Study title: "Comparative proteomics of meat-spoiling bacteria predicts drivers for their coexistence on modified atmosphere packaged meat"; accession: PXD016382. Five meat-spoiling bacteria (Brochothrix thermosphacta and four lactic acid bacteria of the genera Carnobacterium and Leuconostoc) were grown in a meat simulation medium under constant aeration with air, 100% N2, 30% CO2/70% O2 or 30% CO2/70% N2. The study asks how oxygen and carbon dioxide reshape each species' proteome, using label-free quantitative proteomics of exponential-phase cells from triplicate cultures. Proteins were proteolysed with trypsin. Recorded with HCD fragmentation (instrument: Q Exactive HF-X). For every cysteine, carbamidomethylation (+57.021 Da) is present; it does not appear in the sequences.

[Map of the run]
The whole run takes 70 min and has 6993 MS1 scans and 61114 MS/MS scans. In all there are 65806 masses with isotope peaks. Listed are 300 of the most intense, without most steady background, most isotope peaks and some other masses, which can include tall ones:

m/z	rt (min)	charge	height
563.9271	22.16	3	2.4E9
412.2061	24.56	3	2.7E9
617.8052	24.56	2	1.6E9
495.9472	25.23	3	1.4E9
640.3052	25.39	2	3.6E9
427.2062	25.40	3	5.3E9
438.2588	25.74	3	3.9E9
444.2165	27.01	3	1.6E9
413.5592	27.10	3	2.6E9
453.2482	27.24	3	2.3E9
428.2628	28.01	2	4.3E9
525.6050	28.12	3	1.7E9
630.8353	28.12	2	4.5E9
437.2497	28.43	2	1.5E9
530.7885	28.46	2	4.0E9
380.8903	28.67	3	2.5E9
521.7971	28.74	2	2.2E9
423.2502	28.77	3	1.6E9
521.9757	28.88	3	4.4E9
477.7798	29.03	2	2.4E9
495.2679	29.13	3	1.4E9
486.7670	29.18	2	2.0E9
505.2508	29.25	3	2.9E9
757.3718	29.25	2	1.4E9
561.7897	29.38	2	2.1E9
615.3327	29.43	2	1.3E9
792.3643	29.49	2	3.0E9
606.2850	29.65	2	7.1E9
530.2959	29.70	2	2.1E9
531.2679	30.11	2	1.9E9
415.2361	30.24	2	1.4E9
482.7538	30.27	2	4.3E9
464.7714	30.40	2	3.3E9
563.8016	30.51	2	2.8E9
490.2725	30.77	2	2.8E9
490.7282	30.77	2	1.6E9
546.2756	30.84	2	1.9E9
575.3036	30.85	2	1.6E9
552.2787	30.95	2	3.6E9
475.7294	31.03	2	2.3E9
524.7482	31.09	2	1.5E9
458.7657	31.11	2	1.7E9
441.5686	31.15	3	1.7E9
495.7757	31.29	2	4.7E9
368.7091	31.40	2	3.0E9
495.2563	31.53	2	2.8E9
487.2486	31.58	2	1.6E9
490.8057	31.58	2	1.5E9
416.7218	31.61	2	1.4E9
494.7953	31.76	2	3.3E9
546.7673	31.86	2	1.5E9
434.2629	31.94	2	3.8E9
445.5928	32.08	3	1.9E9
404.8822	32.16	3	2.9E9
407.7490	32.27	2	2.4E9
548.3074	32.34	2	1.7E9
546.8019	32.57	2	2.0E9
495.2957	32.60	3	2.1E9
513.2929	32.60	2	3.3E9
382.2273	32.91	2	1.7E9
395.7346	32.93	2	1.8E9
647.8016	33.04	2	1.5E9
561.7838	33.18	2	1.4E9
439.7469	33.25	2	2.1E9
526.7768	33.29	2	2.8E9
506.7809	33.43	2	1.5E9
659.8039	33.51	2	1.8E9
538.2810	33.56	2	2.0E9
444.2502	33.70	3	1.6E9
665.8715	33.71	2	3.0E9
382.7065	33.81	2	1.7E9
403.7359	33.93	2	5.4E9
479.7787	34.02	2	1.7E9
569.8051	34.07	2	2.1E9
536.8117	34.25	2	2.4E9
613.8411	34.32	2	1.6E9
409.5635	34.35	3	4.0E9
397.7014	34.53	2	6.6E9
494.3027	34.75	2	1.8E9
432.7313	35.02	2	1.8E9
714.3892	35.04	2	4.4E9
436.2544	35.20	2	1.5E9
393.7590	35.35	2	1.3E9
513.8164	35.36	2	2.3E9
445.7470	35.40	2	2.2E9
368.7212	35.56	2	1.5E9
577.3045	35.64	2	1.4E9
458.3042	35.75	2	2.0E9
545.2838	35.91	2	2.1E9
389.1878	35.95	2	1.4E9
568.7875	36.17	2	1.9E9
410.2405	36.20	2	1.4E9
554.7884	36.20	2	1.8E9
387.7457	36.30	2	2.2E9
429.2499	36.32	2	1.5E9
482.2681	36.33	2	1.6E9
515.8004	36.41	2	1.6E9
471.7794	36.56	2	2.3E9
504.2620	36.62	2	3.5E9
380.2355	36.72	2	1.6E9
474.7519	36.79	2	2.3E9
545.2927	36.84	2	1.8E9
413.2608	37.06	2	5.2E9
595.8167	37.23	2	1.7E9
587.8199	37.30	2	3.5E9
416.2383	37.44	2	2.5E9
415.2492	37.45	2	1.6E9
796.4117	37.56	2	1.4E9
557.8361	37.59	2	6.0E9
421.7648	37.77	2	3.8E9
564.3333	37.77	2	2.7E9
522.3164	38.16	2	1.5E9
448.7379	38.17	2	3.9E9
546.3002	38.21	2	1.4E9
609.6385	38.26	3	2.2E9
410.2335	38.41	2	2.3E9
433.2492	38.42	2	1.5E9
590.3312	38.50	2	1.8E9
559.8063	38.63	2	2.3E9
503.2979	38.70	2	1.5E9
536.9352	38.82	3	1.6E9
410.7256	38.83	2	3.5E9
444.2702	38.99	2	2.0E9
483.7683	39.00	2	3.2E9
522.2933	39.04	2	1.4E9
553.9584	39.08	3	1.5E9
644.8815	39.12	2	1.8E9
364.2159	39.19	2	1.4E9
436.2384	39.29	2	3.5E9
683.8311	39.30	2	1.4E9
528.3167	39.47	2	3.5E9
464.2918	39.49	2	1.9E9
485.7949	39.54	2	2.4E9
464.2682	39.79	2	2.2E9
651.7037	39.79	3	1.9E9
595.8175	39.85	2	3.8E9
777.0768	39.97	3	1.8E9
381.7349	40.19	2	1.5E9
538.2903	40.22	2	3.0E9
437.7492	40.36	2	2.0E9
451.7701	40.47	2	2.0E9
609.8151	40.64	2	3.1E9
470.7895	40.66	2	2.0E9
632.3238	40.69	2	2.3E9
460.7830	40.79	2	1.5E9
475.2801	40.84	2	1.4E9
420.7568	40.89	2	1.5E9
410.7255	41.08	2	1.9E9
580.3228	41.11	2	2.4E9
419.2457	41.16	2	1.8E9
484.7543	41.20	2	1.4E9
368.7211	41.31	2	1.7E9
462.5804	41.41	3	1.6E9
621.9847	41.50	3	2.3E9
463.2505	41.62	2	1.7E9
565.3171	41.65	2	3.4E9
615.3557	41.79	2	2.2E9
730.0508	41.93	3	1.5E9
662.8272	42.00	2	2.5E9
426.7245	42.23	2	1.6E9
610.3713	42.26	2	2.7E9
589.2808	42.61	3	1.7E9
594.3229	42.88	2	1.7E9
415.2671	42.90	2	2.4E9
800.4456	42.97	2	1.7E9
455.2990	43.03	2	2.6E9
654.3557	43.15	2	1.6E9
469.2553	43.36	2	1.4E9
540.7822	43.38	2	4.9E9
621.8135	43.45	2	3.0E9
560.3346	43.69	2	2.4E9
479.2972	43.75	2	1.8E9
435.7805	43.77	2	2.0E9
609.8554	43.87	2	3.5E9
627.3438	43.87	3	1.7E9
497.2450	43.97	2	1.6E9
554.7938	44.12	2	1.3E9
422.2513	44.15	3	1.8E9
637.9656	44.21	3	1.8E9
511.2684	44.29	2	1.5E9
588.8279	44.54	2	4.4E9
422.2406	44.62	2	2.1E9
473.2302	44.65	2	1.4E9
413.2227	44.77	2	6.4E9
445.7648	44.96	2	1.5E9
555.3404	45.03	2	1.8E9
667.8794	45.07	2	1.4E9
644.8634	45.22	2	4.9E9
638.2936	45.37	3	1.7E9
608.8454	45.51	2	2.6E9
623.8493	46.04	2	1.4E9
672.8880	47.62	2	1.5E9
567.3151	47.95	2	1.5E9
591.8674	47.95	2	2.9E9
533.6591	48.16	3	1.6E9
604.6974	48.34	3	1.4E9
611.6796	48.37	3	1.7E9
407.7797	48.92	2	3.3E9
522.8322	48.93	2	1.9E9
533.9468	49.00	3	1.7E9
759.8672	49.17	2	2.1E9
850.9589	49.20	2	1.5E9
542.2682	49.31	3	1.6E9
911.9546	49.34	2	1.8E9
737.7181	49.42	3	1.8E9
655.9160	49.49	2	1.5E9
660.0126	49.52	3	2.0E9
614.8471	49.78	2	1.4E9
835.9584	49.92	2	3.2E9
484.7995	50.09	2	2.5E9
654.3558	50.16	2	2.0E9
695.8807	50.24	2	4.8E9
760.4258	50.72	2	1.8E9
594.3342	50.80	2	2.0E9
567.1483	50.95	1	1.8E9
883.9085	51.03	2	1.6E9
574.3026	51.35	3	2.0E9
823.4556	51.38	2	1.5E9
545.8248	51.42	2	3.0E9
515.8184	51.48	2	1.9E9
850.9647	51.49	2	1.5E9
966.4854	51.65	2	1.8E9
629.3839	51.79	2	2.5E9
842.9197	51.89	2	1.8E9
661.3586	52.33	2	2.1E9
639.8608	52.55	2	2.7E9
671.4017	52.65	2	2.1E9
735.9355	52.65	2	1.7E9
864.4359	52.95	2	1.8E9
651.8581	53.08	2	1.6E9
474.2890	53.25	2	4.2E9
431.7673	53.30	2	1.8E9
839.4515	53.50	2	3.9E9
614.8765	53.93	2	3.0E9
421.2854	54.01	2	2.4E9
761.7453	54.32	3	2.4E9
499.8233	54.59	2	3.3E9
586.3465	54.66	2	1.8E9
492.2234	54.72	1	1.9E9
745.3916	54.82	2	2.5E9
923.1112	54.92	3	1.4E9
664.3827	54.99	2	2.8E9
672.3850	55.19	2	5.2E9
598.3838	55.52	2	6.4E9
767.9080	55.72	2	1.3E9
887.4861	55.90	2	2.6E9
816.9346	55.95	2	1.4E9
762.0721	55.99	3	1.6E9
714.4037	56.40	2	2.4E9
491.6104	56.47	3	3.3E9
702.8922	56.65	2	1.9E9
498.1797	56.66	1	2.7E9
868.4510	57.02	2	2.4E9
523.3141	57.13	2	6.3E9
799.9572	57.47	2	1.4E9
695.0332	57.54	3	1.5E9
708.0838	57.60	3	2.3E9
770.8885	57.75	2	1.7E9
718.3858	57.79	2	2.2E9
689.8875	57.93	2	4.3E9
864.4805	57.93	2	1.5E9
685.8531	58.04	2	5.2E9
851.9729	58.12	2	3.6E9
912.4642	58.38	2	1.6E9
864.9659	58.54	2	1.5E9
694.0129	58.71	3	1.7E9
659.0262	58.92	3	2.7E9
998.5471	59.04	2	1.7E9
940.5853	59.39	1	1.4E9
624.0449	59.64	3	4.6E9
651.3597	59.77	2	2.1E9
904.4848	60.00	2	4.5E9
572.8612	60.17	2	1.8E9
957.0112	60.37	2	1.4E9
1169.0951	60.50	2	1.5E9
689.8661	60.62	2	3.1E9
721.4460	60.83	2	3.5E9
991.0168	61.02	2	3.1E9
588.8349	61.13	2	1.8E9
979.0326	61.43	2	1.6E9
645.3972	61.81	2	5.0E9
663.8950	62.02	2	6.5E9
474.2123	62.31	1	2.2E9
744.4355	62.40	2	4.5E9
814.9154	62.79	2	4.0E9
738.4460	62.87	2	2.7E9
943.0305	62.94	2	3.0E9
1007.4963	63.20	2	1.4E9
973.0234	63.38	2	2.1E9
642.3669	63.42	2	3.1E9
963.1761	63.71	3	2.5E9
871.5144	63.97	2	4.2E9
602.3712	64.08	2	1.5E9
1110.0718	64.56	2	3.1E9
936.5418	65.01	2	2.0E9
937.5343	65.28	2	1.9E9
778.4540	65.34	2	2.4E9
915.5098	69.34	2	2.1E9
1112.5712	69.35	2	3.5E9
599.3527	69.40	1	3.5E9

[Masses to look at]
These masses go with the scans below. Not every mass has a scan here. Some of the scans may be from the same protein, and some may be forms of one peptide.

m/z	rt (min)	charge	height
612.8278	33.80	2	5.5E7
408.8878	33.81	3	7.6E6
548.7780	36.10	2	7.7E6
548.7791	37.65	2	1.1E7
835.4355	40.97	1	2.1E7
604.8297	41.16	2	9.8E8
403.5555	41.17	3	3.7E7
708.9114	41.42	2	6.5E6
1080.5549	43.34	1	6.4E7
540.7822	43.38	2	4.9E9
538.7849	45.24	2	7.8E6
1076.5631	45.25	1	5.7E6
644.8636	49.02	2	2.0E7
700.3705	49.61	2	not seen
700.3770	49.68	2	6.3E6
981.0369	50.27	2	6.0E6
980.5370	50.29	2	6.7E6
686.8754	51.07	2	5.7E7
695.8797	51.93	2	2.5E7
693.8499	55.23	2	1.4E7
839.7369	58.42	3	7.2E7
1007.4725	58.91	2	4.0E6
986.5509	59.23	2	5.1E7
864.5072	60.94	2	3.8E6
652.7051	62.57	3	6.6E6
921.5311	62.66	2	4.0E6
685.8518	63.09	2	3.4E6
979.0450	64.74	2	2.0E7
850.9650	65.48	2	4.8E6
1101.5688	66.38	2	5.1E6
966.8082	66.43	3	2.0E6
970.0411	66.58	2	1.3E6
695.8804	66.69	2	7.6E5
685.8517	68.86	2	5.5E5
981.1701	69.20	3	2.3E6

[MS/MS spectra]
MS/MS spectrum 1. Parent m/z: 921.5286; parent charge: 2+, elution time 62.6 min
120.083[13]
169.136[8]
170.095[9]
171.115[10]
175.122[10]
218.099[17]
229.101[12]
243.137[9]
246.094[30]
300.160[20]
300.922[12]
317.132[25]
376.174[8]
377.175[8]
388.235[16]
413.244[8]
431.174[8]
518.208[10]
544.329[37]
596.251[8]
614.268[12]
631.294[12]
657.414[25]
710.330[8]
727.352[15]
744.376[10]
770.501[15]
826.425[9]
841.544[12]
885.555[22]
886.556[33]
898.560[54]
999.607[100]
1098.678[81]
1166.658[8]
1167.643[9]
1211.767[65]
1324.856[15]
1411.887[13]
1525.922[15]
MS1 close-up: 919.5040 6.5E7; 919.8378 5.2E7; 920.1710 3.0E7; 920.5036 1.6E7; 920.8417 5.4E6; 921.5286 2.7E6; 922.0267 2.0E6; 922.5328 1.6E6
Peak labels:
y1 175.122
y3 388.235
y5 544.329
y6 657.414
y7 770.501
y8 841.544
y9 898.560
y10 999.607
y11 1098.678
y12 1211.767
y13 1324.856
y14 1411.887
y15 1525.922
b2 246.094
b3 317.132
b4 431.174
b5 518.208
b6 631.294
b7 744.376
b6-NH3 614.268
b7-NH3 727.352
b8-NH3 826.425
b12-H2O 1167.643
a2 218.099
internal LG 171.115
Proposed sequence: NMANSLLVTGAILGVNVR (near certain)

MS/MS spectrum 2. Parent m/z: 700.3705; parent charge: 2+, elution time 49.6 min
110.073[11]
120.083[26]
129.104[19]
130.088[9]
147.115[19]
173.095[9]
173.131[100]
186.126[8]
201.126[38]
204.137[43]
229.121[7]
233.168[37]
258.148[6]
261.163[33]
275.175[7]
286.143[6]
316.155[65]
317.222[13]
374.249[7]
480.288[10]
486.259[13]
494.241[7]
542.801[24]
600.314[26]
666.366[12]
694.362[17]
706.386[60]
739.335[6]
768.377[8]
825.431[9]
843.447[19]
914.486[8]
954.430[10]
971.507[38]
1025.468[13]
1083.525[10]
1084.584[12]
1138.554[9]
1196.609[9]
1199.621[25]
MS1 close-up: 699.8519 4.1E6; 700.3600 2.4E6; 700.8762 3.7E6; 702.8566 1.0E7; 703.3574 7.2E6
Peak labels:
y1 147.115
y2 204.137
y3 317.222
y4 480.288
y6 706.386
y7 843.447
y8 914.486
y9 971.507
y10 1084.584
y10 2+ 542.801
y11 1199.621
y11 2+ 600.314
b2 201.126
b3 316.155
b5 486.259
b7 694.362
b10 1083.525
b11 1196.609
y1-H2O 129.104
y1-NH3 130.088
y2-H2O 186.126
y7-H2O 825.431
a2 173.131
a7 666.366
internal ID 229.121
internal DLG 286.143
immonium H 110.073
Proposed sequence: SIDLGAHPEYLGK (near certain)

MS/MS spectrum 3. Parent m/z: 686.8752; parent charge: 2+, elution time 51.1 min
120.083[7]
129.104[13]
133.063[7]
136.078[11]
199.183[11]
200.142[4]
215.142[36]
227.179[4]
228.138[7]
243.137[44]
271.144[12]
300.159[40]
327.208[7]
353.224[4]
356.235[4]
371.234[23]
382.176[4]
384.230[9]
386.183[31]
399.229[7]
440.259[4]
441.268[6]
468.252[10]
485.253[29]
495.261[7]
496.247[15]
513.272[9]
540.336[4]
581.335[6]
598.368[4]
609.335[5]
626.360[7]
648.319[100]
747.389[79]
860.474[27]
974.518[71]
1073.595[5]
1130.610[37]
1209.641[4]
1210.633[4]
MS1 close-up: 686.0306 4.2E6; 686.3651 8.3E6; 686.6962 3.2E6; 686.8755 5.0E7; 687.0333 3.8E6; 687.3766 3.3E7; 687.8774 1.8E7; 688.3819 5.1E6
Peak labels:
y4 386.183
y5 485.253
y6 648.319
y7 747.389
y8 860.474
y9 974.518
y10 1073.595
y11 1130.610
b2 243.137
b3 300.159
b4 399.229
b5 513.272
b6 626.360
b5-H2O 495.261
b5-NH3 496.247
b6-NH3 609.335
a2 215.142
a4 371.234
a6 598.368
internal NL-CO 200.142
internal NL 228.138
internal GVN 271.144
internal VNL 327.208
internal GVNL 384.230
immonium Y 136.078
Proposed sequence: LEGVNLVYVGD(-18.01)GR (very likely)

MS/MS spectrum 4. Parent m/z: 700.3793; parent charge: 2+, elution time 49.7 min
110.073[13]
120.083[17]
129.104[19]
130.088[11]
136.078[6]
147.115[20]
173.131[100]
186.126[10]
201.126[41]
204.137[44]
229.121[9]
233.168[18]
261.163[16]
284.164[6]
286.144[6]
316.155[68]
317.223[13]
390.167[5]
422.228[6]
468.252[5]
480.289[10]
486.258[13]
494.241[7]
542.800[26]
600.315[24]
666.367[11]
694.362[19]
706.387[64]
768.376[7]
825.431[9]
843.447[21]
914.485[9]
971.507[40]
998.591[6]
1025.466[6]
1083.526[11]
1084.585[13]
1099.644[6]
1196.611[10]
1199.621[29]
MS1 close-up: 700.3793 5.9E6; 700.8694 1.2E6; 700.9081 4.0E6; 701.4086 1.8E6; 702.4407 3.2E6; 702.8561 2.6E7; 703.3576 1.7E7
The same precursor as scan 2 and at about the same time. Recurring here: that scan's y6, y7, y8, y9, y10, y10 2+, y11 and y11 2+.
Peak labels:
y1 147.115
y2 204.137
y3 317.223
y4 480.289
y6 706.387
y7 843.447
y7 2+ 422.228
y8 914.485
y9 971.507
y10 1084.585
y10 2+ 542.800
y11 1199.621
y11 2+ 600.315
b2 201.126
b3 316.155
b5 486.258
b7 694.362
b10 1083.526
b11 1196.611
y1-H2O 129.104
y1-NH3 130.088
y2-H2O 186.126
y7-H2O 825.431
b5-H2O 468.252
a2 173.131
a7 666.367
internal ID 229.121
internal DLG 286.144
immonium H 110.073
immonium Y 136.078
Proposed sequence: SIDLGAHPEYLGK (very likely)

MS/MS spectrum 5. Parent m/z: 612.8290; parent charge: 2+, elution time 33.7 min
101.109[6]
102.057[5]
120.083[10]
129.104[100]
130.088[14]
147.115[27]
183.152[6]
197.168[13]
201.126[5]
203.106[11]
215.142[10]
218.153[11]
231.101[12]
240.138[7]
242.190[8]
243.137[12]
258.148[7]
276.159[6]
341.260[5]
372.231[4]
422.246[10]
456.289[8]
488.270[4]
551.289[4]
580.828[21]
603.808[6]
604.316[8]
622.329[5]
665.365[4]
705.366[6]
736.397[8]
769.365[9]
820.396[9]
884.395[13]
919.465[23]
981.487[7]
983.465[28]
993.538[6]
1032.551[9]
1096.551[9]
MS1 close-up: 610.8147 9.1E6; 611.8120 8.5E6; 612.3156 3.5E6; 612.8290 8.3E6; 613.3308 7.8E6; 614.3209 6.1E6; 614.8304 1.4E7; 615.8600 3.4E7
Peak labels:
y1 147.115
y2 218.153
y4 422.246
y5 551.289
y6 622.329
y7 769.365
y8 884.395
y9 983.465
y10 1096.551
b2 242.190
b3 341.260
b4 456.289
y1-H2O 129.104
y1-NH3 130.088
y2-NH3 201.126
y7-CH4SO 705.366
y8-CH4SO 820.396
y9-CH4SO 919.465
y10-CH4SO 1032.551
a1 101.109
precursor-CH4SO 2+ 580.828
precursor-NH3 2+ 604.316
immonium E 102.057
immonium F 120.083
Proposed sequence: KIVDM(+15.99)AEGFAK (near certain)

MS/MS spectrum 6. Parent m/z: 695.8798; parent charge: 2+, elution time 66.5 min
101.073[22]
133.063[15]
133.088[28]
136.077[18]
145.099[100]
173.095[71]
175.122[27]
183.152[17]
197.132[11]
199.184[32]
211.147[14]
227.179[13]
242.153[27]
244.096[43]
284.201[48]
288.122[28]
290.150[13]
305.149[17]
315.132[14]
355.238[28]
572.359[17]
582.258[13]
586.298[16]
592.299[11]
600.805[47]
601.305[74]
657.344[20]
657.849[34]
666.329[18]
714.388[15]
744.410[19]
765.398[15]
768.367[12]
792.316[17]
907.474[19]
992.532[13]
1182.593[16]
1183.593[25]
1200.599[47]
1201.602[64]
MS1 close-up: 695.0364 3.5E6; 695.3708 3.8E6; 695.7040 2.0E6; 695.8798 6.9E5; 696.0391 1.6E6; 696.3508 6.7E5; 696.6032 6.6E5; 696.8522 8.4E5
Relative to scan 3, the neutral mass is about 18.01 Da heavier. Moved by the same mass: that scan's y6 to 666.329, y7 to 765.398, y9 to 992.532.
Peak labels:
y1 175.122
y6 666.329
y7 765.398
y9 992.532
immonium Y 136.077
Proposed sequence: LEGVNLVYVGDGR (very likely)

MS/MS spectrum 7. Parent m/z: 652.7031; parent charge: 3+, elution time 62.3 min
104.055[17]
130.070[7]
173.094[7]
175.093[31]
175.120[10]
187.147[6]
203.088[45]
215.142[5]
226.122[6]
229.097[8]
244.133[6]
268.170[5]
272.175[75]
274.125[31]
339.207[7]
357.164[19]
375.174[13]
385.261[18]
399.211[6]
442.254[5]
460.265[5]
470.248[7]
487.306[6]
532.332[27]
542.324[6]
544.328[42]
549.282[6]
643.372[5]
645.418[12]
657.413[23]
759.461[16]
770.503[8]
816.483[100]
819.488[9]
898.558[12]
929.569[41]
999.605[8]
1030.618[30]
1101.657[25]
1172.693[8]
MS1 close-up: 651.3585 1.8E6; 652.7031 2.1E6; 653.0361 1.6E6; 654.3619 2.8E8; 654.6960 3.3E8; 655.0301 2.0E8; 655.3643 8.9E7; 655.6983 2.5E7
Against scan 1, this peptide measures about 114.04 Da heavier. The peaks in common include scan 1's y1, y5, y6, y7, y9 and y10.
Peak labels:
y1 175.120
y4 487.306
y5 544.328
y6 657.413
y7 770.503
y9 898.558
y10 999.605
b2 229.097
immonium M 104.055
Proposed sequence: NNMANSLLVTGAILGVNVR (very likely)

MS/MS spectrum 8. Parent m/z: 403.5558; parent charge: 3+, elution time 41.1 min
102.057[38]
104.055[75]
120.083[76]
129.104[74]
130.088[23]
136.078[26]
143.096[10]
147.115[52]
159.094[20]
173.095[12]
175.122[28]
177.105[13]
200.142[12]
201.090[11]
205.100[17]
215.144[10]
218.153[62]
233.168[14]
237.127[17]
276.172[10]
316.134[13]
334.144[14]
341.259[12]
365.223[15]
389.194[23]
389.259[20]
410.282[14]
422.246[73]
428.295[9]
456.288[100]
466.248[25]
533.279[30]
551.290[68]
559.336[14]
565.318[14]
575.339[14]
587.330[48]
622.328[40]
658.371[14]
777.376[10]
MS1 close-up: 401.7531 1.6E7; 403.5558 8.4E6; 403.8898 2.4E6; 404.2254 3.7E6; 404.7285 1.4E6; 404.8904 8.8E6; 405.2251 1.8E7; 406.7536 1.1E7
Compared with scan 5, this peptide measures about 16.00 Da lighter. Recurring here: scan 5's b3, b4, y1, y2, y4, y5 and y6.
Peak labels:
y1 147.115
y2 218.153
y3 365.223
y4 422.246
y5 551.290
y6 622.328
b3 341.259
b4 456.288
b5 587.330
b6 658.371
y1-H2O 129.104
y1-NH3 130.088
y2-H2O 200.142
y5-H2O 533.279
a4 428.295
a5 559.336
internal AE-CO 173.095
internal GF-CO 177.105
internal AE 201.090
internal GF 205.100
internal EGF-H2O 316.134
internal EGF 334.144
immonium E 102.057
immonium M 104.055
immonium F 120.083
Proposed sequence: KIVDMAEGFAK (near certain)

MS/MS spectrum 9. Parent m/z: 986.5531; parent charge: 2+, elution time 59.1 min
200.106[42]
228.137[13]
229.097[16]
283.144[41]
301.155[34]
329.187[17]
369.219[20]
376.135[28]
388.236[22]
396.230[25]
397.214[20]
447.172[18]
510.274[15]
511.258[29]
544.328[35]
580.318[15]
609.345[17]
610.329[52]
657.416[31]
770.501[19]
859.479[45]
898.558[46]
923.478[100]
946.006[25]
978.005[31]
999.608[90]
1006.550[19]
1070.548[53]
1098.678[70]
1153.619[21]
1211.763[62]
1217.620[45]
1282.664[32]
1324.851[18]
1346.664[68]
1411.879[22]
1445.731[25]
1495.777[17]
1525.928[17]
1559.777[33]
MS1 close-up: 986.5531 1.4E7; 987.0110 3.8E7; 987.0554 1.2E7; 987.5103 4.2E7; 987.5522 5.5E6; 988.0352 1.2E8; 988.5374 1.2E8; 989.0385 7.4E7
Relative to scan 7, the neutral mass is about 16.00 Da heavier. Recurring here: that scan's b2, y5, y6, y7, y9 and y10.
Peak labels:
y3 388.236
y5 544.328
y6 657.416
y7 770.501
y9 898.558
y10 999.608
y11 1098.678
y12 1211.763
y13 1324.851
y14 1411.879
y15 1525.928
b2 229.097
b3 376.135
b4 447.172
internal VTGA 329.187
Proposed sequence: NNM(+15.99)ANSLLVTGAILGVNVR (near certain)

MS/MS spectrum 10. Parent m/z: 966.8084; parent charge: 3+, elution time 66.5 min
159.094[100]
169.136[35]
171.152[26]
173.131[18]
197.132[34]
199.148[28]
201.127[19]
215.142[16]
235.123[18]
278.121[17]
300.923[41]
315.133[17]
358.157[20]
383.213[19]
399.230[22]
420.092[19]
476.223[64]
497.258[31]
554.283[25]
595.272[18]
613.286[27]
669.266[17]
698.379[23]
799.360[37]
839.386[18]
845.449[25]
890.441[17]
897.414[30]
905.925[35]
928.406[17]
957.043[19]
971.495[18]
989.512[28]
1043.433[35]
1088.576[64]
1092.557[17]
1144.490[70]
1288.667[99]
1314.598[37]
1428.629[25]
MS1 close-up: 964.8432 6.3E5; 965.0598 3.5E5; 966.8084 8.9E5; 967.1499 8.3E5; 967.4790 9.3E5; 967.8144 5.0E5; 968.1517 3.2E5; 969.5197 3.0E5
Peak labels:
y2 278.121
y4 476.223
y5 613.286
y6 799.360
y7 928.406
y8 1043.433
y9 1144.490
y11 1314.598
y12 1428.629
y15 2+ 905.925
b2 199.148
b7 698.379
b8 845.449
b10 989.512
b11 1088.576
y5-H2O 595.272
y15-NH3 2+ 897.414
b10-H2O 971.495
a2 171.152
internal VP-CO 169.136
internal VP 197.132
internal LT 215.142
internal HP 235.123
internal WNG 358.157
internal PVW 383.213
internal VEGL 399.230
internal PVWN 497.258
internal PVWNG 554.283
immonium W 159.094
Proposed sequence: VVEGLAEFSGVPVWNGLTDEWHPTQM (near certain)

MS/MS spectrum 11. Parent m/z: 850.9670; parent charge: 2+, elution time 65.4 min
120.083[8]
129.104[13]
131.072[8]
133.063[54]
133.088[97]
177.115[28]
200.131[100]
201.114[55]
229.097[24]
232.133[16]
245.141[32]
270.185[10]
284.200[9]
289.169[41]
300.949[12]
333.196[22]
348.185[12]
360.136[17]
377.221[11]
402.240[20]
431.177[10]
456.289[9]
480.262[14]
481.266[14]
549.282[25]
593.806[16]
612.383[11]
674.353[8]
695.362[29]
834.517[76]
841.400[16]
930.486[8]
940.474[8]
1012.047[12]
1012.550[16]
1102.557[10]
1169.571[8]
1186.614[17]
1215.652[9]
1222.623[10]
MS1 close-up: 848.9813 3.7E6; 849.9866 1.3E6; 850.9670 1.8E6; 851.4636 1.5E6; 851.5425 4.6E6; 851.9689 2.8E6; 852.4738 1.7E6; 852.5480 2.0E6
Relative to scan 7, this peptide measures about 255.17 Da lighter. The peaks in common include scan 7's b2. Moved by the same mass: that scan's y4 to 232.133 (y2 here), y6 to 402.240 (y4 here).
Peak labels:
y1 133.063
y2 232.133
y4 402.240
b2 229.097
b3 360.136
b4 431.177
b12 1186.614
b8-NH3 841.400
b9-NH3 940.474
b12-NH3 1169.571
Proposed sequence: NNMANSLLVTGAILGVN (very likely)

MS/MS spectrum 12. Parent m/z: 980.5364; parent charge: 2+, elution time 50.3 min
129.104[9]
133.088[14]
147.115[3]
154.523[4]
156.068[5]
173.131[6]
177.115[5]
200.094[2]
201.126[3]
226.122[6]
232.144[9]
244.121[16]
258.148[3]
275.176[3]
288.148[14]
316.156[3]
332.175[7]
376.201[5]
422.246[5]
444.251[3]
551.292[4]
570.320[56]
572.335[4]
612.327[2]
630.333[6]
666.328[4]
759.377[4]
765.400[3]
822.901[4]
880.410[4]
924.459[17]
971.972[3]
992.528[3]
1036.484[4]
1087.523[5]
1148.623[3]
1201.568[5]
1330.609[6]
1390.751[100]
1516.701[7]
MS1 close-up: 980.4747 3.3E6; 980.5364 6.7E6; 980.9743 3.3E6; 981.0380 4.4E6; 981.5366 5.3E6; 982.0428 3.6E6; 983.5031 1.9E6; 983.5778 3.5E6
Compared with scan 6, the neutral mass is about 569.31 Da heavier. The peaks in common include that scan's y6, y7 and y9.
Peak labels:
y2 232.144
y6 666.328
y7 765.400
y9 992.528
y11 1148.623
y13 1390.751
y12-H2O 2+ 630.333
Proposed sequence: ENLGRLEGVNLVYVGDGR (likely)

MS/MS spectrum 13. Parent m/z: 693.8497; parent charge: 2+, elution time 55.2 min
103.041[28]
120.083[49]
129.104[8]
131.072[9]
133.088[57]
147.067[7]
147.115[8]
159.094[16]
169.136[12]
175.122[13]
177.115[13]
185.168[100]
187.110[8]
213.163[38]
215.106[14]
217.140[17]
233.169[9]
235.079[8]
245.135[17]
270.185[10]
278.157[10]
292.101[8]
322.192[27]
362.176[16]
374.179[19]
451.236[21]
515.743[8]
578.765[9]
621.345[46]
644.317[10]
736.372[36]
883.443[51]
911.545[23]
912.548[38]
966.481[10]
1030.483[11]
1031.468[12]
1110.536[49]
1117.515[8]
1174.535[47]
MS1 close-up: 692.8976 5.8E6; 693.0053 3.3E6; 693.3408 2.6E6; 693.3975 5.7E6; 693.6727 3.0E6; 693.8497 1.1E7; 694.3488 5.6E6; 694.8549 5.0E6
Peak labels:
y1 175.122
y2 322.192
y3 451.236
y5 621.345
y6 736.372
y7 883.443
y8 1030.483
y8 2+ 515.743
y9 1117.515
y10 1174.535
y11 2+ 644.317
b2 213.163
b3 270.185
y8-CH4SO 966.481
y10-CH4SO 1110.536
y10-H2O 2+ 578.765
a2 185.168
internal SM(+15.99) 235.079
internal GSM(+15.99) 292.101
immonium F 120.083
Proposed sequence: VLGSM(+15.99)FDGIEFR (near certain)

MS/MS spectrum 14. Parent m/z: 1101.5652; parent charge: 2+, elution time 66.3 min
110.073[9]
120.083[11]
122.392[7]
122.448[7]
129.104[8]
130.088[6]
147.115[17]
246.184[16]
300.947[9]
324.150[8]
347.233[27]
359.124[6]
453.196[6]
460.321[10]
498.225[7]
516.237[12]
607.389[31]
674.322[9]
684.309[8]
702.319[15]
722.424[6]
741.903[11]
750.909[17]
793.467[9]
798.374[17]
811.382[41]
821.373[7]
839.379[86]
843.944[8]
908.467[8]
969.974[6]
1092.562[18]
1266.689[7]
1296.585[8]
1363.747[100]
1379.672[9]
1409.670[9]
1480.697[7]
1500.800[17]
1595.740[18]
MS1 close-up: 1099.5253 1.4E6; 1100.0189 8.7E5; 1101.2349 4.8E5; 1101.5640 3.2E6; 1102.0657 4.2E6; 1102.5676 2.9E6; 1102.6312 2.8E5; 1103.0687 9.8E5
Peak labels:
y1 147.115
y2 246.184
y3 347.233
y4 460.321
y5 607.389
y6 722.424
y11 1266.689
y12 1363.747
y13 1500.800
y13 2+ 750.909
y14 2+ 843.944
y15 2+ 908.467
b5 516.237
b6 702.319
b7 839.379
b11 1296.585
b12 1409.670
b13 1480.697
b14 1595.740
b14 2+ 798.374
y1-H2O 129.104
y1-NH3 130.088
y13-H2O 2+ 741.903
b5-H2O 498.225
b6-H2O 684.309
b7-H2O 821.373
b17-H2O 2+ 969.974
a6 674.322
a7 811.382
precursor-H2O 2+ 1092.562
internal WH 324.150
internal EWH 453.196
immonium H 110.073
immonium F 120.083
Proposed sequence: GLTDEWHPTQMIADFLTVK (near certain)

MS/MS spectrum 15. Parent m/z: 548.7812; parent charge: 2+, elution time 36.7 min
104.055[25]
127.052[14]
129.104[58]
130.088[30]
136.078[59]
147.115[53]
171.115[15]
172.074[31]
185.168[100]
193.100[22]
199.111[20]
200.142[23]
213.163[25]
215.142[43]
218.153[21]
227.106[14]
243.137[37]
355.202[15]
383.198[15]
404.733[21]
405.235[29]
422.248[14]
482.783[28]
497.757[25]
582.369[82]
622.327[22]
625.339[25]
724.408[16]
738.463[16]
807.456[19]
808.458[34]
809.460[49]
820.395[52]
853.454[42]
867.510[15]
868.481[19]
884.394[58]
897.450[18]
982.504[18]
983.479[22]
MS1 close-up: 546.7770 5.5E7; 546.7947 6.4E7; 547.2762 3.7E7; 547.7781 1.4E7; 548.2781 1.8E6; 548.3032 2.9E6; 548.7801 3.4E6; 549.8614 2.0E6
Against scan 5, the neutral mass is about 128.10 Da lighter. Shared peaks include that scan's y1, y2, y4, y6 and y8. Moved by the same mass: scan 5's b3 to 213.163 (b2 here).
Peak labels:
y1 147.115
y2 218.153
y4 422.248
y6 622.327
y8 884.394
b2 213.163
y1-H2O 129.104
y1-NH3 130.088
y2-H2O 200.142
y8-CH4SO 820.395
a2 185.168
immonium M 104.055
Proposed sequence: IVDM(+15.99)AEGFAK (near certain)

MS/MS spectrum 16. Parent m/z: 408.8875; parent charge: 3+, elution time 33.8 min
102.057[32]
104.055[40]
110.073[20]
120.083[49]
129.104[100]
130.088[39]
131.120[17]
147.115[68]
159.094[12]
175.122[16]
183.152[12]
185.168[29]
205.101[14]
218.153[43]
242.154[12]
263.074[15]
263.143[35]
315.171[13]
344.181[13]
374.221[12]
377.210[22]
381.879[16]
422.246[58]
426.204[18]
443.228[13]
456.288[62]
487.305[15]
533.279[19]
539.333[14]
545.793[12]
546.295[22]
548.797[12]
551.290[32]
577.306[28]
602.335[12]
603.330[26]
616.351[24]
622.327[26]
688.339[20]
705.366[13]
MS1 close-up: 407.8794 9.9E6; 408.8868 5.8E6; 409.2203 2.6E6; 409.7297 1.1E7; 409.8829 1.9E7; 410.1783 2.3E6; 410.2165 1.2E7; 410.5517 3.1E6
The same neutral mass as scan 5, in a different charge state and at about the same time. The peaks in common include scan 5's b4, y1, y2, y4, y5 and y6.
Peak labels:
y1 147.115
y2 218.153
y4 422.246
y5 551.290
y6 622.327
b4 456.288
b5 603.330
y1-H2O 129.104
y1-NH3 130.088
y5-H2O 533.279
y7-CH4SO 705.366
internal GF 205.101
internal DM(+15.99) 263.074
immonium E 102.057
immonium M 104.055
immonium F 120.083
Proposed sequence: KIVDM(+15.99)AEGFAK (near certain)

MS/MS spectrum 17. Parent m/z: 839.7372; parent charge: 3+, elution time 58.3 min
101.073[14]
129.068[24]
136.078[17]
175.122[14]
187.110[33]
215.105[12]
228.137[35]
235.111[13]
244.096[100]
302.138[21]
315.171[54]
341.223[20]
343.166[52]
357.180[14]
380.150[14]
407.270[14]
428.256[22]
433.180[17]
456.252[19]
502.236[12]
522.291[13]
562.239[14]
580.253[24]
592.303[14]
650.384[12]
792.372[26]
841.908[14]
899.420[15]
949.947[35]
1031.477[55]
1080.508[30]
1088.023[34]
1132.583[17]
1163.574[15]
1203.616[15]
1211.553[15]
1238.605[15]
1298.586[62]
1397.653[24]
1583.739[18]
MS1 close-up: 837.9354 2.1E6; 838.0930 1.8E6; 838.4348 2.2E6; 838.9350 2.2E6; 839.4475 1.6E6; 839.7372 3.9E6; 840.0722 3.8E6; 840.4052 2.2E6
Peak labels:
y1 175.122
y9 1080.508
y10 1211.553
y11 1298.586
y12 1397.653
y13 1583.739
y13 2+ 792.372
y14 2+ 841.908
y15 2+ 899.420
y16 2+ 949.947
y17 2+ 1031.477
y18 2+ 1088.023
b2 129.068
b3 244.096
b4 343.166
b5 456.252
a2 101.073
a4 315.171
a5 428.256
internal VS 187.110
internal DV 215.105
internal YTD 380.150
internal TDVW 502.236
immonium Y 136.078
Proposed sequence: GADVLYTDVWVSMGEEDKFAER (near certain)

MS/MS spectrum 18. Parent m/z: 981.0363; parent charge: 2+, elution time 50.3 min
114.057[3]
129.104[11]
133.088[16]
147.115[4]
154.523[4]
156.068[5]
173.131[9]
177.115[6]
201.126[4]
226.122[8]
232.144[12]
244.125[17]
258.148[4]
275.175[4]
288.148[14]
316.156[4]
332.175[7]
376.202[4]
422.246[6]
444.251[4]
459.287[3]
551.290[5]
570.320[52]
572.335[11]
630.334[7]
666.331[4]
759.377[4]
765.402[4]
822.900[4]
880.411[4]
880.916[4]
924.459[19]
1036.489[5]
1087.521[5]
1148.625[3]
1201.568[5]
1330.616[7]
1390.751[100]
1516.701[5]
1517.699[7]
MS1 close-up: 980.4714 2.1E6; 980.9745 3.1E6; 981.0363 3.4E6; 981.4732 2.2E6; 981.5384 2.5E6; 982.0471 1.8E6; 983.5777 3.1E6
Peak labels:
y2 232.144
y6 666.331
y7 765.402
y11 1148.625
y13 1390.751
y12-H2O 2+ 630.334
Proposed sequence: ENLGRLEGVNLVYVGDGR as its M+1 isotope (likely)

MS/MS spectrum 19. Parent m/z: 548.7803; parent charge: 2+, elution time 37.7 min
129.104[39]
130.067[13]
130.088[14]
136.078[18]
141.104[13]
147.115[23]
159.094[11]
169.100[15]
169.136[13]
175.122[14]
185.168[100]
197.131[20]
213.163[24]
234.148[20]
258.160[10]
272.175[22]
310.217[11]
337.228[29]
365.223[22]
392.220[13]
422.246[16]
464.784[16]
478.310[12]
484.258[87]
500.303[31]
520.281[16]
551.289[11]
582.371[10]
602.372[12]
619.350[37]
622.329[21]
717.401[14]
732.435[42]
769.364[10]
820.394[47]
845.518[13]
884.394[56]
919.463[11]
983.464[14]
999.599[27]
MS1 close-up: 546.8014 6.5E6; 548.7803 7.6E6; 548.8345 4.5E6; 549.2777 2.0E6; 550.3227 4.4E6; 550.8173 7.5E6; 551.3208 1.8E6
The same precursor as scan 15. The peaks in common include scan 15's b2, y1, y4, y6 and y8.
Peak labels:
y1 147.115
y3 365.223
y4 422.246
y5 551.289
y6 622.329
y7 769.364
y8 884.394
y9 983.464
b2 213.163
y1-H2O 129.104
y1-NH3 130.088
y8-CH4SO 820.394
y9-CH4SO 919.463
a2 185.168
Proposed sequence: IVDM(+15.99)AEGFAK (near certain)

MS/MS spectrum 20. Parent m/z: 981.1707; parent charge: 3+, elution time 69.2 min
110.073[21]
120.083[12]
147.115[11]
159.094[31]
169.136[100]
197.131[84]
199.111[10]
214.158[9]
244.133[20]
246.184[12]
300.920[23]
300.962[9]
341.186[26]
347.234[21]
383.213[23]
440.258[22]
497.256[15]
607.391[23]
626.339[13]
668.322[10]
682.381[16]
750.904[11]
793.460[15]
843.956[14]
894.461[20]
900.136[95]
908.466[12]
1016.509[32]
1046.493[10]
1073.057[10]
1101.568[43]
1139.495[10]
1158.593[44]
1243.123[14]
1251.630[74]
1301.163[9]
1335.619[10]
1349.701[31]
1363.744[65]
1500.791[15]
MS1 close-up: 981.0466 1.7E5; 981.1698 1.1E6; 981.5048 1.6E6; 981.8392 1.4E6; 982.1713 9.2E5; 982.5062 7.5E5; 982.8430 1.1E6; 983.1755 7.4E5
Against scan 14, this peptide measures about 739.37 Da heavier. The peaks in common include that scan's y2, y3, y5, y12, y13, y13 2+, y14 2+ and y15 2+.
Peak labels:
y1 147.115
y2 246.184
y3 347.234
y5 607.391
y7 793.460
y12 1363.744
y12 2+ 682.381
y13 1500.791
y13 2+ 750.904
y14 2+ 843.956
y15 2+ 908.466
y17 2+ 1016.509
y18 2+ 1073.057
y19 2+ 1101.568
y20 2+ 1158.593
y21 2+ 1251.630
y22 2+ 1301.163
y23 2+ 1349.701
b3 244.133
b4 341.186
b5 440.258
b6 626.339
y21-NH3 2+ 1243.123
internal VP-CO 169.136
internal VP 197.131
internal PT 199.111
internal PVW 383.213
internal PVWN 497.256
immonium H 110.073
immonium F 120.083
immonium W 159.094
Proposed sequence: SGVPVWNGLTDEWHPTQMIADFLTVK (near certain)

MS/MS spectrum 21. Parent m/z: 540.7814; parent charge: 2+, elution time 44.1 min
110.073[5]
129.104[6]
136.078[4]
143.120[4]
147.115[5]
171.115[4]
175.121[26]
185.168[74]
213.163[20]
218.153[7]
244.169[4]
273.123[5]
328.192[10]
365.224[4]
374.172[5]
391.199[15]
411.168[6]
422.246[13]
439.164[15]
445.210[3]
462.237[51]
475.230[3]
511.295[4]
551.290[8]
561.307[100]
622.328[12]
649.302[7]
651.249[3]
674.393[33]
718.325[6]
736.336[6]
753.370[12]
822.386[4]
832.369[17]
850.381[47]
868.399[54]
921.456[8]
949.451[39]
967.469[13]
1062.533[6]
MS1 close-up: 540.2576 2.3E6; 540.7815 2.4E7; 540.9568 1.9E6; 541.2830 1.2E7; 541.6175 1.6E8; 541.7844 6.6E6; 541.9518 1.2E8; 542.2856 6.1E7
Relative to scan 19, this peptide measures about 16.00 Da lighter. Shared peaks include that scan's b2, y1, y3, y4, y5 and y6. Moved by the same mass: that scan's y7 to 753.370, y8 to 868.399, y9 to 967.469.
Peak labels:
y1 147.115
y2 218.153
y3 365.224
y4 422.246
y5 551.290
y6 622.328
y7 753.370
y8 868.399
y9 967.469
b2 213.163
b3 328.192
y1-H2O 129.104
y8-H2O 850.381
y9-H2O 949.451
y9-H2O 2+ 475.230
a2 185.168
Proposed sequence: IVDMAEGFAK (near certain)
Likely co-fragmented peptide: DADHPLSNVIVATDR (3+, m/z 541.62): y1 175.121, y3 391.199, b4 439.164, y4 462.237, y5 561.307, b6 649.302, y6 674.393, b7 736.336, b10 1062.533

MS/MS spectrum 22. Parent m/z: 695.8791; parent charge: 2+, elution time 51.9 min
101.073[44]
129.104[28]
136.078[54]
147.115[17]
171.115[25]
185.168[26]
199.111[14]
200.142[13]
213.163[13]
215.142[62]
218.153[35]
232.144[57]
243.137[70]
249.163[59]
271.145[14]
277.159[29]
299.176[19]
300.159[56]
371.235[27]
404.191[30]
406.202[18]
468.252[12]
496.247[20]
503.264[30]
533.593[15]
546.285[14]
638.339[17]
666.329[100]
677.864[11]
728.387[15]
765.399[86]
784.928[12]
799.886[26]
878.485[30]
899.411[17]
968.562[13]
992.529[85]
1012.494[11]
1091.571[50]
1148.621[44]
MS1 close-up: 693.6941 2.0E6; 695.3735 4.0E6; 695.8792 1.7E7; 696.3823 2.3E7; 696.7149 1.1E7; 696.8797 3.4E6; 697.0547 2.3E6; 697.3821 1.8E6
Same precursor as scan 6, but 15 min earlier. Recurring here: that scan's y6, y7 and y9.
Peak labels:
y2 232.144
y4 404.191
y5 503.264
y6 666.329
y7 765.399
y8 878.485
y9 992.529
y11 1148.621
b2 243.137
b3 300.159
b5-NH3 496.247
a2 215.142
internal LV-CO 185.168
internal LV 213.163
internal GVN 271.145
immonium Y 136.078
Proposed sequence: LEGVNLVYVGDGR (near certain)

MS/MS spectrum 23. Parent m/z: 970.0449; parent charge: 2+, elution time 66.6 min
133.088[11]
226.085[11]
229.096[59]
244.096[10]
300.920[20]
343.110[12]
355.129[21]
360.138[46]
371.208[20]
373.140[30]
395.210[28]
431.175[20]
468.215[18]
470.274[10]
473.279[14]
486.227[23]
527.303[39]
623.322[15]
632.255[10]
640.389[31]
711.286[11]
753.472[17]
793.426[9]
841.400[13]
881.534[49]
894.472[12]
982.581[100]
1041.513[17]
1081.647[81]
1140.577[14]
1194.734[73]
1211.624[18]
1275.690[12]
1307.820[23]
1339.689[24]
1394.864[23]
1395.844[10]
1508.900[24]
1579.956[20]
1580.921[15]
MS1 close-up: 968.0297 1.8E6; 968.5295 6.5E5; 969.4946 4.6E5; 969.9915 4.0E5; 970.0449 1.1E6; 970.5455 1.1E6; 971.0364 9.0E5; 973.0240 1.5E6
Against scan 7, this peptide measures about 17.01 Da lighter. Shared peaks include that scan's b2. Shifted by that mass: scan 7's y5 to 527.303, y6 to 640.389, y9 to 881.534, y10 to 982.581.
Peak labels:
y3 371.208
y4 470.274
y5 527.303
y6 640.389
y7 753.472
y9 881.534
y10 982.581
y11 1081.647
y12 1194.734
y13 1307.820
y14 1394.864
y15 1508.900
y16 1579.956
b2 229.096
b3 360.138
b4 431.175
b6 632.255
b3-NH3 343.110
b8-NH3 841.400
b10-NH3 1041.513
Proposed sequence: NNMANSLLVTGAILGVN(-17.03)VR (likely)

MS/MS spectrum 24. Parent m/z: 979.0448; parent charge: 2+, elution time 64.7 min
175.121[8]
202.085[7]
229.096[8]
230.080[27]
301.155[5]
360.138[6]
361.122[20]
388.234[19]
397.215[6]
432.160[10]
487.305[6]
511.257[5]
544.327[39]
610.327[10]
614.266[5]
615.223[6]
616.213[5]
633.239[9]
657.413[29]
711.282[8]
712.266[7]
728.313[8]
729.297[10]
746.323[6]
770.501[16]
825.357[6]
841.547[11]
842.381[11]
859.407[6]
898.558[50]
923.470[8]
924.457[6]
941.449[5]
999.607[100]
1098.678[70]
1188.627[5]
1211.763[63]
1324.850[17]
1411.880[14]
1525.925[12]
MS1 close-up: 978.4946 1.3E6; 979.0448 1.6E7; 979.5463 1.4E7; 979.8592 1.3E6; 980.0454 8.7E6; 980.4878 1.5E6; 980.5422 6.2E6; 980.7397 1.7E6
Compared with scan 7, the neutral mass is about 0.99 Da heavier. The peaks in common include that scan's y1, y4, y5, y6, y7, y9 and y10. Moved by the same mass: scan 7's b2 to 230.080.
Peak labels:
y1 175.121
y3 388.234
y4 487.305
y5 544.327
y6 657.413
y7 770.501
y9 898.558
y10 999.607
y11 1098.678
y12 1211.763
y13 1324.850
y14 1411.880
y15 1525.925
b2 230.080
b3 361.122
b4 432.160
b6 633.239
b7 746.323
b8 859.407
b6-H2O 615.223
b6-NH3 616.213
b7-H2O 728.313
b7-NH3 729.297
b8-NH3 842.381
b9-NH3 941.449
a2 202.085
Proposed sequence: NN(+0.98)MANSLLVTGAILGVNVR (likely); else N(+0.98)NMANSLLVTGAILGVNVR (long shot)
The fragments leave the site open.

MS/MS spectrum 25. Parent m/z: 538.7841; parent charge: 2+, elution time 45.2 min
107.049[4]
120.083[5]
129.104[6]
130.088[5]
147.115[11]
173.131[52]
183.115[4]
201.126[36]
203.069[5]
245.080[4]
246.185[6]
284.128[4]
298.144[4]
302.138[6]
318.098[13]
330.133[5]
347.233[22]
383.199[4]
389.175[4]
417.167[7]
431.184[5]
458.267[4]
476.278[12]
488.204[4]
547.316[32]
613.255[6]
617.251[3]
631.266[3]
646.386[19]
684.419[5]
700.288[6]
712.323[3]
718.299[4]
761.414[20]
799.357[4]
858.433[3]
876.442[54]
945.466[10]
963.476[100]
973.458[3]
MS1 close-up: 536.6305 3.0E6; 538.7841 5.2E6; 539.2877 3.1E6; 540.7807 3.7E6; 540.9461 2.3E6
Peak labels:
y1 147.115
y2 246.185
y3 347.233
y4 476.278
y5 547.316
y6 646.386
y7 761.414
y8 876.442
y9 963.476
b2 201.126
b4 431.184
y1-H2O 129.104
y1-NH3 130.088
y4-H2O 458.267
y8-H2O 858.433
y9-H2O 945.466
b2-H2O 183.115
b3-H2O 298.144
b7-H2O 712.323
a2 173.131
internal SD 203.069
internal AET-H2O 284.128
internal AET 302.138
internal SDD 318.098
internal DDV 330.133
internal SDDV 417.167
Proposed sequence: ISDDVAETVK (near certain)

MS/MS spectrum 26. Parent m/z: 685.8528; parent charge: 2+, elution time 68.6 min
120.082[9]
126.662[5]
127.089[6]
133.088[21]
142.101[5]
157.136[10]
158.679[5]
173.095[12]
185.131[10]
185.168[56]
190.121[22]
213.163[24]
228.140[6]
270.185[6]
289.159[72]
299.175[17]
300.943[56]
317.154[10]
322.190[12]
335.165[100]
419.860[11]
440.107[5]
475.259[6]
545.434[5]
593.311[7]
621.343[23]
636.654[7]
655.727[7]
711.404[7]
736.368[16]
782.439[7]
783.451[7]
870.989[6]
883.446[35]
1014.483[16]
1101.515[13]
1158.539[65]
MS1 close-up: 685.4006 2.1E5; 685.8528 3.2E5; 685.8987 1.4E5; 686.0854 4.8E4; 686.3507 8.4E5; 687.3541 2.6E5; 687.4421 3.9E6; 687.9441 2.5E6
Compared with scan 13, this peptide measures about 15.99 Da lighter. The peaks in common include that scan's b2, b3, y2, y5, y6 and y7. Moved by the same mass: scan 13's y8 to 1014.483, y9 to 1101.515, y10 to 1158.539.
Peak labels:
y2 322.190
y5 621.343
y6 736.368
y7 883.446
y8 1014.483
y9 1101.515
y10 1158.539
b2 213.163
b3 270.185
a2 185.168
immonium F 120.082
Proposed sequence: VLGSMFDGIEFR (near certain)

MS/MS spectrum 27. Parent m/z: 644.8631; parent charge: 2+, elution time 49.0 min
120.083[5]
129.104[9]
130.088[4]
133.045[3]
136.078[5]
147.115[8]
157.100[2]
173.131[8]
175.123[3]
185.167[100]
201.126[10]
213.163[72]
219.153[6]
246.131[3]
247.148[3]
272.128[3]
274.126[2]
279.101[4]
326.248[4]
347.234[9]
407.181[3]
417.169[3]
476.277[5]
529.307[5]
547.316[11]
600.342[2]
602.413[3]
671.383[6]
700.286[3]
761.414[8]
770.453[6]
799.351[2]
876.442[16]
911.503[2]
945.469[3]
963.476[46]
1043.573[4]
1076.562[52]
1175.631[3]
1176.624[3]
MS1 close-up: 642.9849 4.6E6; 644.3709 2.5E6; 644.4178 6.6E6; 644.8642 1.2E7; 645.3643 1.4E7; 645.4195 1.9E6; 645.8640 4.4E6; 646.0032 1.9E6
Relative to scan 25, the neutral mass is about 212.16 Da heavier. Recurring here: that scan's y1, y3, y4, y5, y7, y8 and y9.
Peak labels:
y1 147.115
y3 347.234
y4 476.277
y5 547.316
y7 761.414
y8 876.442
y9 963.476
y10 1076.562
y11 1175.631
b2 213.163
b3 326.248
y1-H2O 129.104
y1-NH3 130.088
y5-H2O 529.307
y9-H2O 945.469
a2 185.167
internal IS-CO 173.131
internal IS 201.126
internal SDDV 417.169
Proposed sequence: LVISDDVAETVK (near certain)
Likely co-fragmented peptide: FVCLVAAPEGVK (2+, m/z 645.36): b2 247.148, b3 407.181, y6 600.342, y7 671.383, y8 770.453, y10 1043.573

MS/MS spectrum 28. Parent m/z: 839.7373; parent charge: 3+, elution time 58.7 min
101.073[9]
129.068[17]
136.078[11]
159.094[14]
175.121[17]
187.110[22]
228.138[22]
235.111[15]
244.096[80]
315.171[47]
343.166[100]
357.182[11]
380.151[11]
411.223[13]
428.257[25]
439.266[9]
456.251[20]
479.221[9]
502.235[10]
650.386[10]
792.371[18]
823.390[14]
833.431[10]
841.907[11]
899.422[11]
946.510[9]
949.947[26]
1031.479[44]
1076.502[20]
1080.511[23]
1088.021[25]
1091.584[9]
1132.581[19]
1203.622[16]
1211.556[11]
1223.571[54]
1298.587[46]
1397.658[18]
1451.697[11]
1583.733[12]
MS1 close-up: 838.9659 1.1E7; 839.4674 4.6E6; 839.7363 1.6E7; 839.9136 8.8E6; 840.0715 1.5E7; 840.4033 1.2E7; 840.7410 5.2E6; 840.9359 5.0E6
Same precursor as scan 17 and at about the same time. The peaks in common include that scan's y12, y13, y13 2+, y14 2+, y15 2+, y16 2+, y17 2+ and y18 2+.
Peak labels:
y1 175.121
y9 1080.511
y10 1211.556
y11 1298.587
y12 1397.658
y13 1583.733
y13 2+ 792.371
y14 2+ 841.907
y15 2+ 899.422
y16 2+ 949.947
y17 2+ 1031.479
y18 2+ 1088.021
b2 129.068
b3 244.096
b4 343.166
b5 456.251
a2 101.073
a4 315.171
a5 428.257
internal VS 187.110
internal YTD 380.151
internal YTDV 479.221
internal TDVW 502.235
immonium Y 136.078
immonium W 159.094
Proposed sequence: GADVLYTDVWVSMGEEDKFAER (near certain)

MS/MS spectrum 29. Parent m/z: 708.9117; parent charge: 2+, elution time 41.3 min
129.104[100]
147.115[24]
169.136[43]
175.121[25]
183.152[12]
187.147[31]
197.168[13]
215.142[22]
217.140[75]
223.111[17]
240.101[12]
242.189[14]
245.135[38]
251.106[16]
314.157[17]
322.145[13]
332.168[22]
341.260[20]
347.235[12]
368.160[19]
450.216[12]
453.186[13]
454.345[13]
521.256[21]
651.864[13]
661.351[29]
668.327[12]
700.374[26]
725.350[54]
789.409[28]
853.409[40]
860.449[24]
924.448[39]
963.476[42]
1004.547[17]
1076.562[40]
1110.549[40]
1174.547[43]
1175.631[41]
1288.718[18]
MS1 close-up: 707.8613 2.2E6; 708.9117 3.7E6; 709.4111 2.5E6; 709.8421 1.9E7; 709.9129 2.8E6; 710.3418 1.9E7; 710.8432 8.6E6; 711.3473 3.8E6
Compared with scan 27, the neutral mass is about 128.10 Da heavier. Recurring here: scan 27's y1, y3, y9, y10 and y11. Moved by the same mass: that scan's b2 to 341.260 (b3 here), b3 to 454.345 (b4 here).
Peak labels:
y1 147.115
y3 347.235
y9 963.476
y10 1076.562
y11 1175.631
y12 1288.718
b2 242.189
b3 341.260
b4 454.345
y1-H2O 129.104
Proposed sequence: KLVISDDVAETVK (near certain)

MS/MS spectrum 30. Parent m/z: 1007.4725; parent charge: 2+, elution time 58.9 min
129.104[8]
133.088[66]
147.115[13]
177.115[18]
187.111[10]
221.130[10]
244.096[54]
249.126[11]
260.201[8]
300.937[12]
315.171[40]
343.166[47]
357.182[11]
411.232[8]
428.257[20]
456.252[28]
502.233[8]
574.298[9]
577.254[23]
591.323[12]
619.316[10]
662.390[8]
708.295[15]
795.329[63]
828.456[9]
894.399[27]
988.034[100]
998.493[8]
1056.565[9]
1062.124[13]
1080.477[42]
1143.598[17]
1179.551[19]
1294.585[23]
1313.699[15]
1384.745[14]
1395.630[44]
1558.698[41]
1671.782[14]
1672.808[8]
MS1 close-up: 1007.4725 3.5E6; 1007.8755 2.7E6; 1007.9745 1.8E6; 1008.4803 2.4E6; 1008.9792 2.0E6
Against scan 17, this peptide measures about 503.26 Da lighter. Recurring here: that scan's b3, b4 and b5. Moved by the same mass: that scan's y9 to 577.254 (y5 here), y10 to 708.295 (y6 here), y11 to 795.329 (y7 here), y12 to 894.399 (y8 here), y13 to 1080.477 (y9 here).
Peak labels:
y1 147.115
y5 577.254
y6 708.295
y7 795.329
y8 894.399
y9 1080.477
y10 1179.551
y11 1294.585
y12 1395.630
y13 1558.698
y14 1671.782
b3 244.096
b4 343.166
b5 456.252
b6 619.316
y1-H2O 129.104
a4 315.171
a5 428.257
a6 591.323
internal VS 187.111
internal TDVW 502.233
Proposed sequence: GADVLYTDVWVSMGEEDK (near certain)

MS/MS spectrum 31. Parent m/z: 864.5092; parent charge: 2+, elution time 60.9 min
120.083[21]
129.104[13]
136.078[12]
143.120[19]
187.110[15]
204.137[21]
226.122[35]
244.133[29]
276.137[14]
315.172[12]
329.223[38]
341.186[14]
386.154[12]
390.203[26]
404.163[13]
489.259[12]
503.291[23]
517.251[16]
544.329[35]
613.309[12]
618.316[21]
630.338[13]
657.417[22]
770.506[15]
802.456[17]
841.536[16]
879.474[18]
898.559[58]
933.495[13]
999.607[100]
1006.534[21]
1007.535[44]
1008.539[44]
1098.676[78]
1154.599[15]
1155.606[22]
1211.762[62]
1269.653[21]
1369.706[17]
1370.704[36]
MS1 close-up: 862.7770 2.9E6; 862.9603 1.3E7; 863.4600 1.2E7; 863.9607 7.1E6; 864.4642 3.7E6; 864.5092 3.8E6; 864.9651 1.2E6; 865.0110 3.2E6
Relative to scan 1, the neutral mass is about 114.04 Da lighter. The peaks in common include that scan's y5, y6, y8, y9, y10, y11 and y12. Shifted by that mass: that scan's b5 to 404.163 (b4 here), b6 to 517.251 (b5 here), b7 to 630.338 (b6 here).
Peak labels:
y5 544.329
y6 657.417
y8 841.536
y9 898.559
y10 999.607
y11 1098.676
y12 1211.762
b4 404.163
b5 517.251
b6 630.338
b4-H2O 386.154
b6-NH3 613.309
a5 489.259
internal NSL 315.172
Proposed sequence: MANSLLVTGAILGVNVR (near certain)

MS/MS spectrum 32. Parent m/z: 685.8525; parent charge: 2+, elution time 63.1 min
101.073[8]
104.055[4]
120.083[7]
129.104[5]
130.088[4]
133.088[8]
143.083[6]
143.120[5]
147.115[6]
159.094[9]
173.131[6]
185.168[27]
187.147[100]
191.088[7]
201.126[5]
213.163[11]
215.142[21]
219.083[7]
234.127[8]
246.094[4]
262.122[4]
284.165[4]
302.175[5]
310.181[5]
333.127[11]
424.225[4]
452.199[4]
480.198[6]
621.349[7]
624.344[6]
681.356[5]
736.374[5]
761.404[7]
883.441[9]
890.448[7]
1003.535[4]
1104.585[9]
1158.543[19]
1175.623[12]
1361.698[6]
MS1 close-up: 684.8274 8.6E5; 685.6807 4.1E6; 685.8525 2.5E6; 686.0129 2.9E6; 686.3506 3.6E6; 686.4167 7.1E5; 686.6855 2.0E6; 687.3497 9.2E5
Same precursor as scan 26, but 5 min earlier. Shared peaks include that scan's b2, y6, y7 and y10.
Peak labels:
y6 736.374
y7 883.441
y10 1158.543
b2 213.163
a2 185.168
immonium M 104.055
immonium F 120.083
Proposed sequence: VLGSMFDGIEFR (very likely)

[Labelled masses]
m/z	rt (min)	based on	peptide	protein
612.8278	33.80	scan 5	KIVDM(+15.99)AEGFAK	argF
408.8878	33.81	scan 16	KIVDM(+15.99)AEGFAK	argF
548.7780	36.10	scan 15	IVDM(+15.99)AEGFAK	argF
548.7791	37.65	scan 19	IVDM(+15.99)AEGFAK	argF
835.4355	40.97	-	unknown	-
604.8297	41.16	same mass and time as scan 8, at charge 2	KIVDMAEGFAK	argF
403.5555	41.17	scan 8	KIVDMAEGFAK	argF
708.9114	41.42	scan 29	KLVISDDVAETVK	argF
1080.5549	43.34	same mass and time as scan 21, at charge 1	IVDMAEGFAK	argF
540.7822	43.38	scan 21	IVDMAEGFAK	argF
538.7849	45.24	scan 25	ISDDVAETVK	argF
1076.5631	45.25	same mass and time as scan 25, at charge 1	ISDDVAETVK	argF
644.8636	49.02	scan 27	LVISDDVAETVK	argF
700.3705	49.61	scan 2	SIDLGAHPEYLGK	argF
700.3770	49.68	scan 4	SIDLGAHPEYLGK	argF
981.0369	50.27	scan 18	ENLGRLEGVNLVYVGDGR as its M+1 isotope (uncertain)	argF, if the peptide is right
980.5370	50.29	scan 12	ENLGRLEGVNLVYVGDGR (uncertain)	argF, if the peptide is right
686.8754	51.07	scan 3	LEGVNLVYVGD(-18.01)GR	argF
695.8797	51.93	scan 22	LEGVNLVYVGDGR	argF
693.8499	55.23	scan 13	VLGSM(+15.99)FDGIEFR	argF
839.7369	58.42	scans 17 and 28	GADVLYTDVWVSMGEEDKFAER	argF
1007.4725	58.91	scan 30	GADVLYTDVWVSMGEEDK	argF
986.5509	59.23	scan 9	NNM(+15.99)ANSLLVTGAILGVNVR	argF
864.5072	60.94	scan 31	MANSLLVTGAILGVNVR	argF
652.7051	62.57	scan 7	NNMANSLLVTGAILGVNVR	argF
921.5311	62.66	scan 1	NMANSLLVTGAILGVNVR	argF
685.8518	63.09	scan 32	VLGSMFDGIEFR	argF
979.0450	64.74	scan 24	NN(+0.98)MANSLLVTGAILGVNVR (site uncertain)	argF
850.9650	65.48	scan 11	NNMANSLLVTGAILGVN	argF
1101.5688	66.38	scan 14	GLTDEWHPTQMIADFLTVK	argF
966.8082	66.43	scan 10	VVEGLAEFSGVPVWNGLTDEWHPTQM	argF
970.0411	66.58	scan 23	NNMANSLLVTGAILGVN(-17.03)VR (uncertain)	argF, if the peptide is right
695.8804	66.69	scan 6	LEGVNLVYVGDGR	argF
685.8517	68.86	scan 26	VLGSMFDGIEFR	argF
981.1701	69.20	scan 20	SGVPVWNGLTDEWHPTQMIADFLTVK	argF

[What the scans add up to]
- Scans 1, 2, 3, 4, 5, 6, 7, 8, 9, 10, 11, 13, 14, 15, 16, 17, 19, 20, 21, 22, 24, 25, 26, 27, 28, 29, 30, 31 and 32: 17 peptides of Ornithine carbamoyltransferase (argF, A0AAW8R9Z6). These scans cover residues 69-81, 98-109, 115-148, 154-185, 197-207 and 212-246 of its 338 residues. Scans 12, 18 and 23 may belong here too.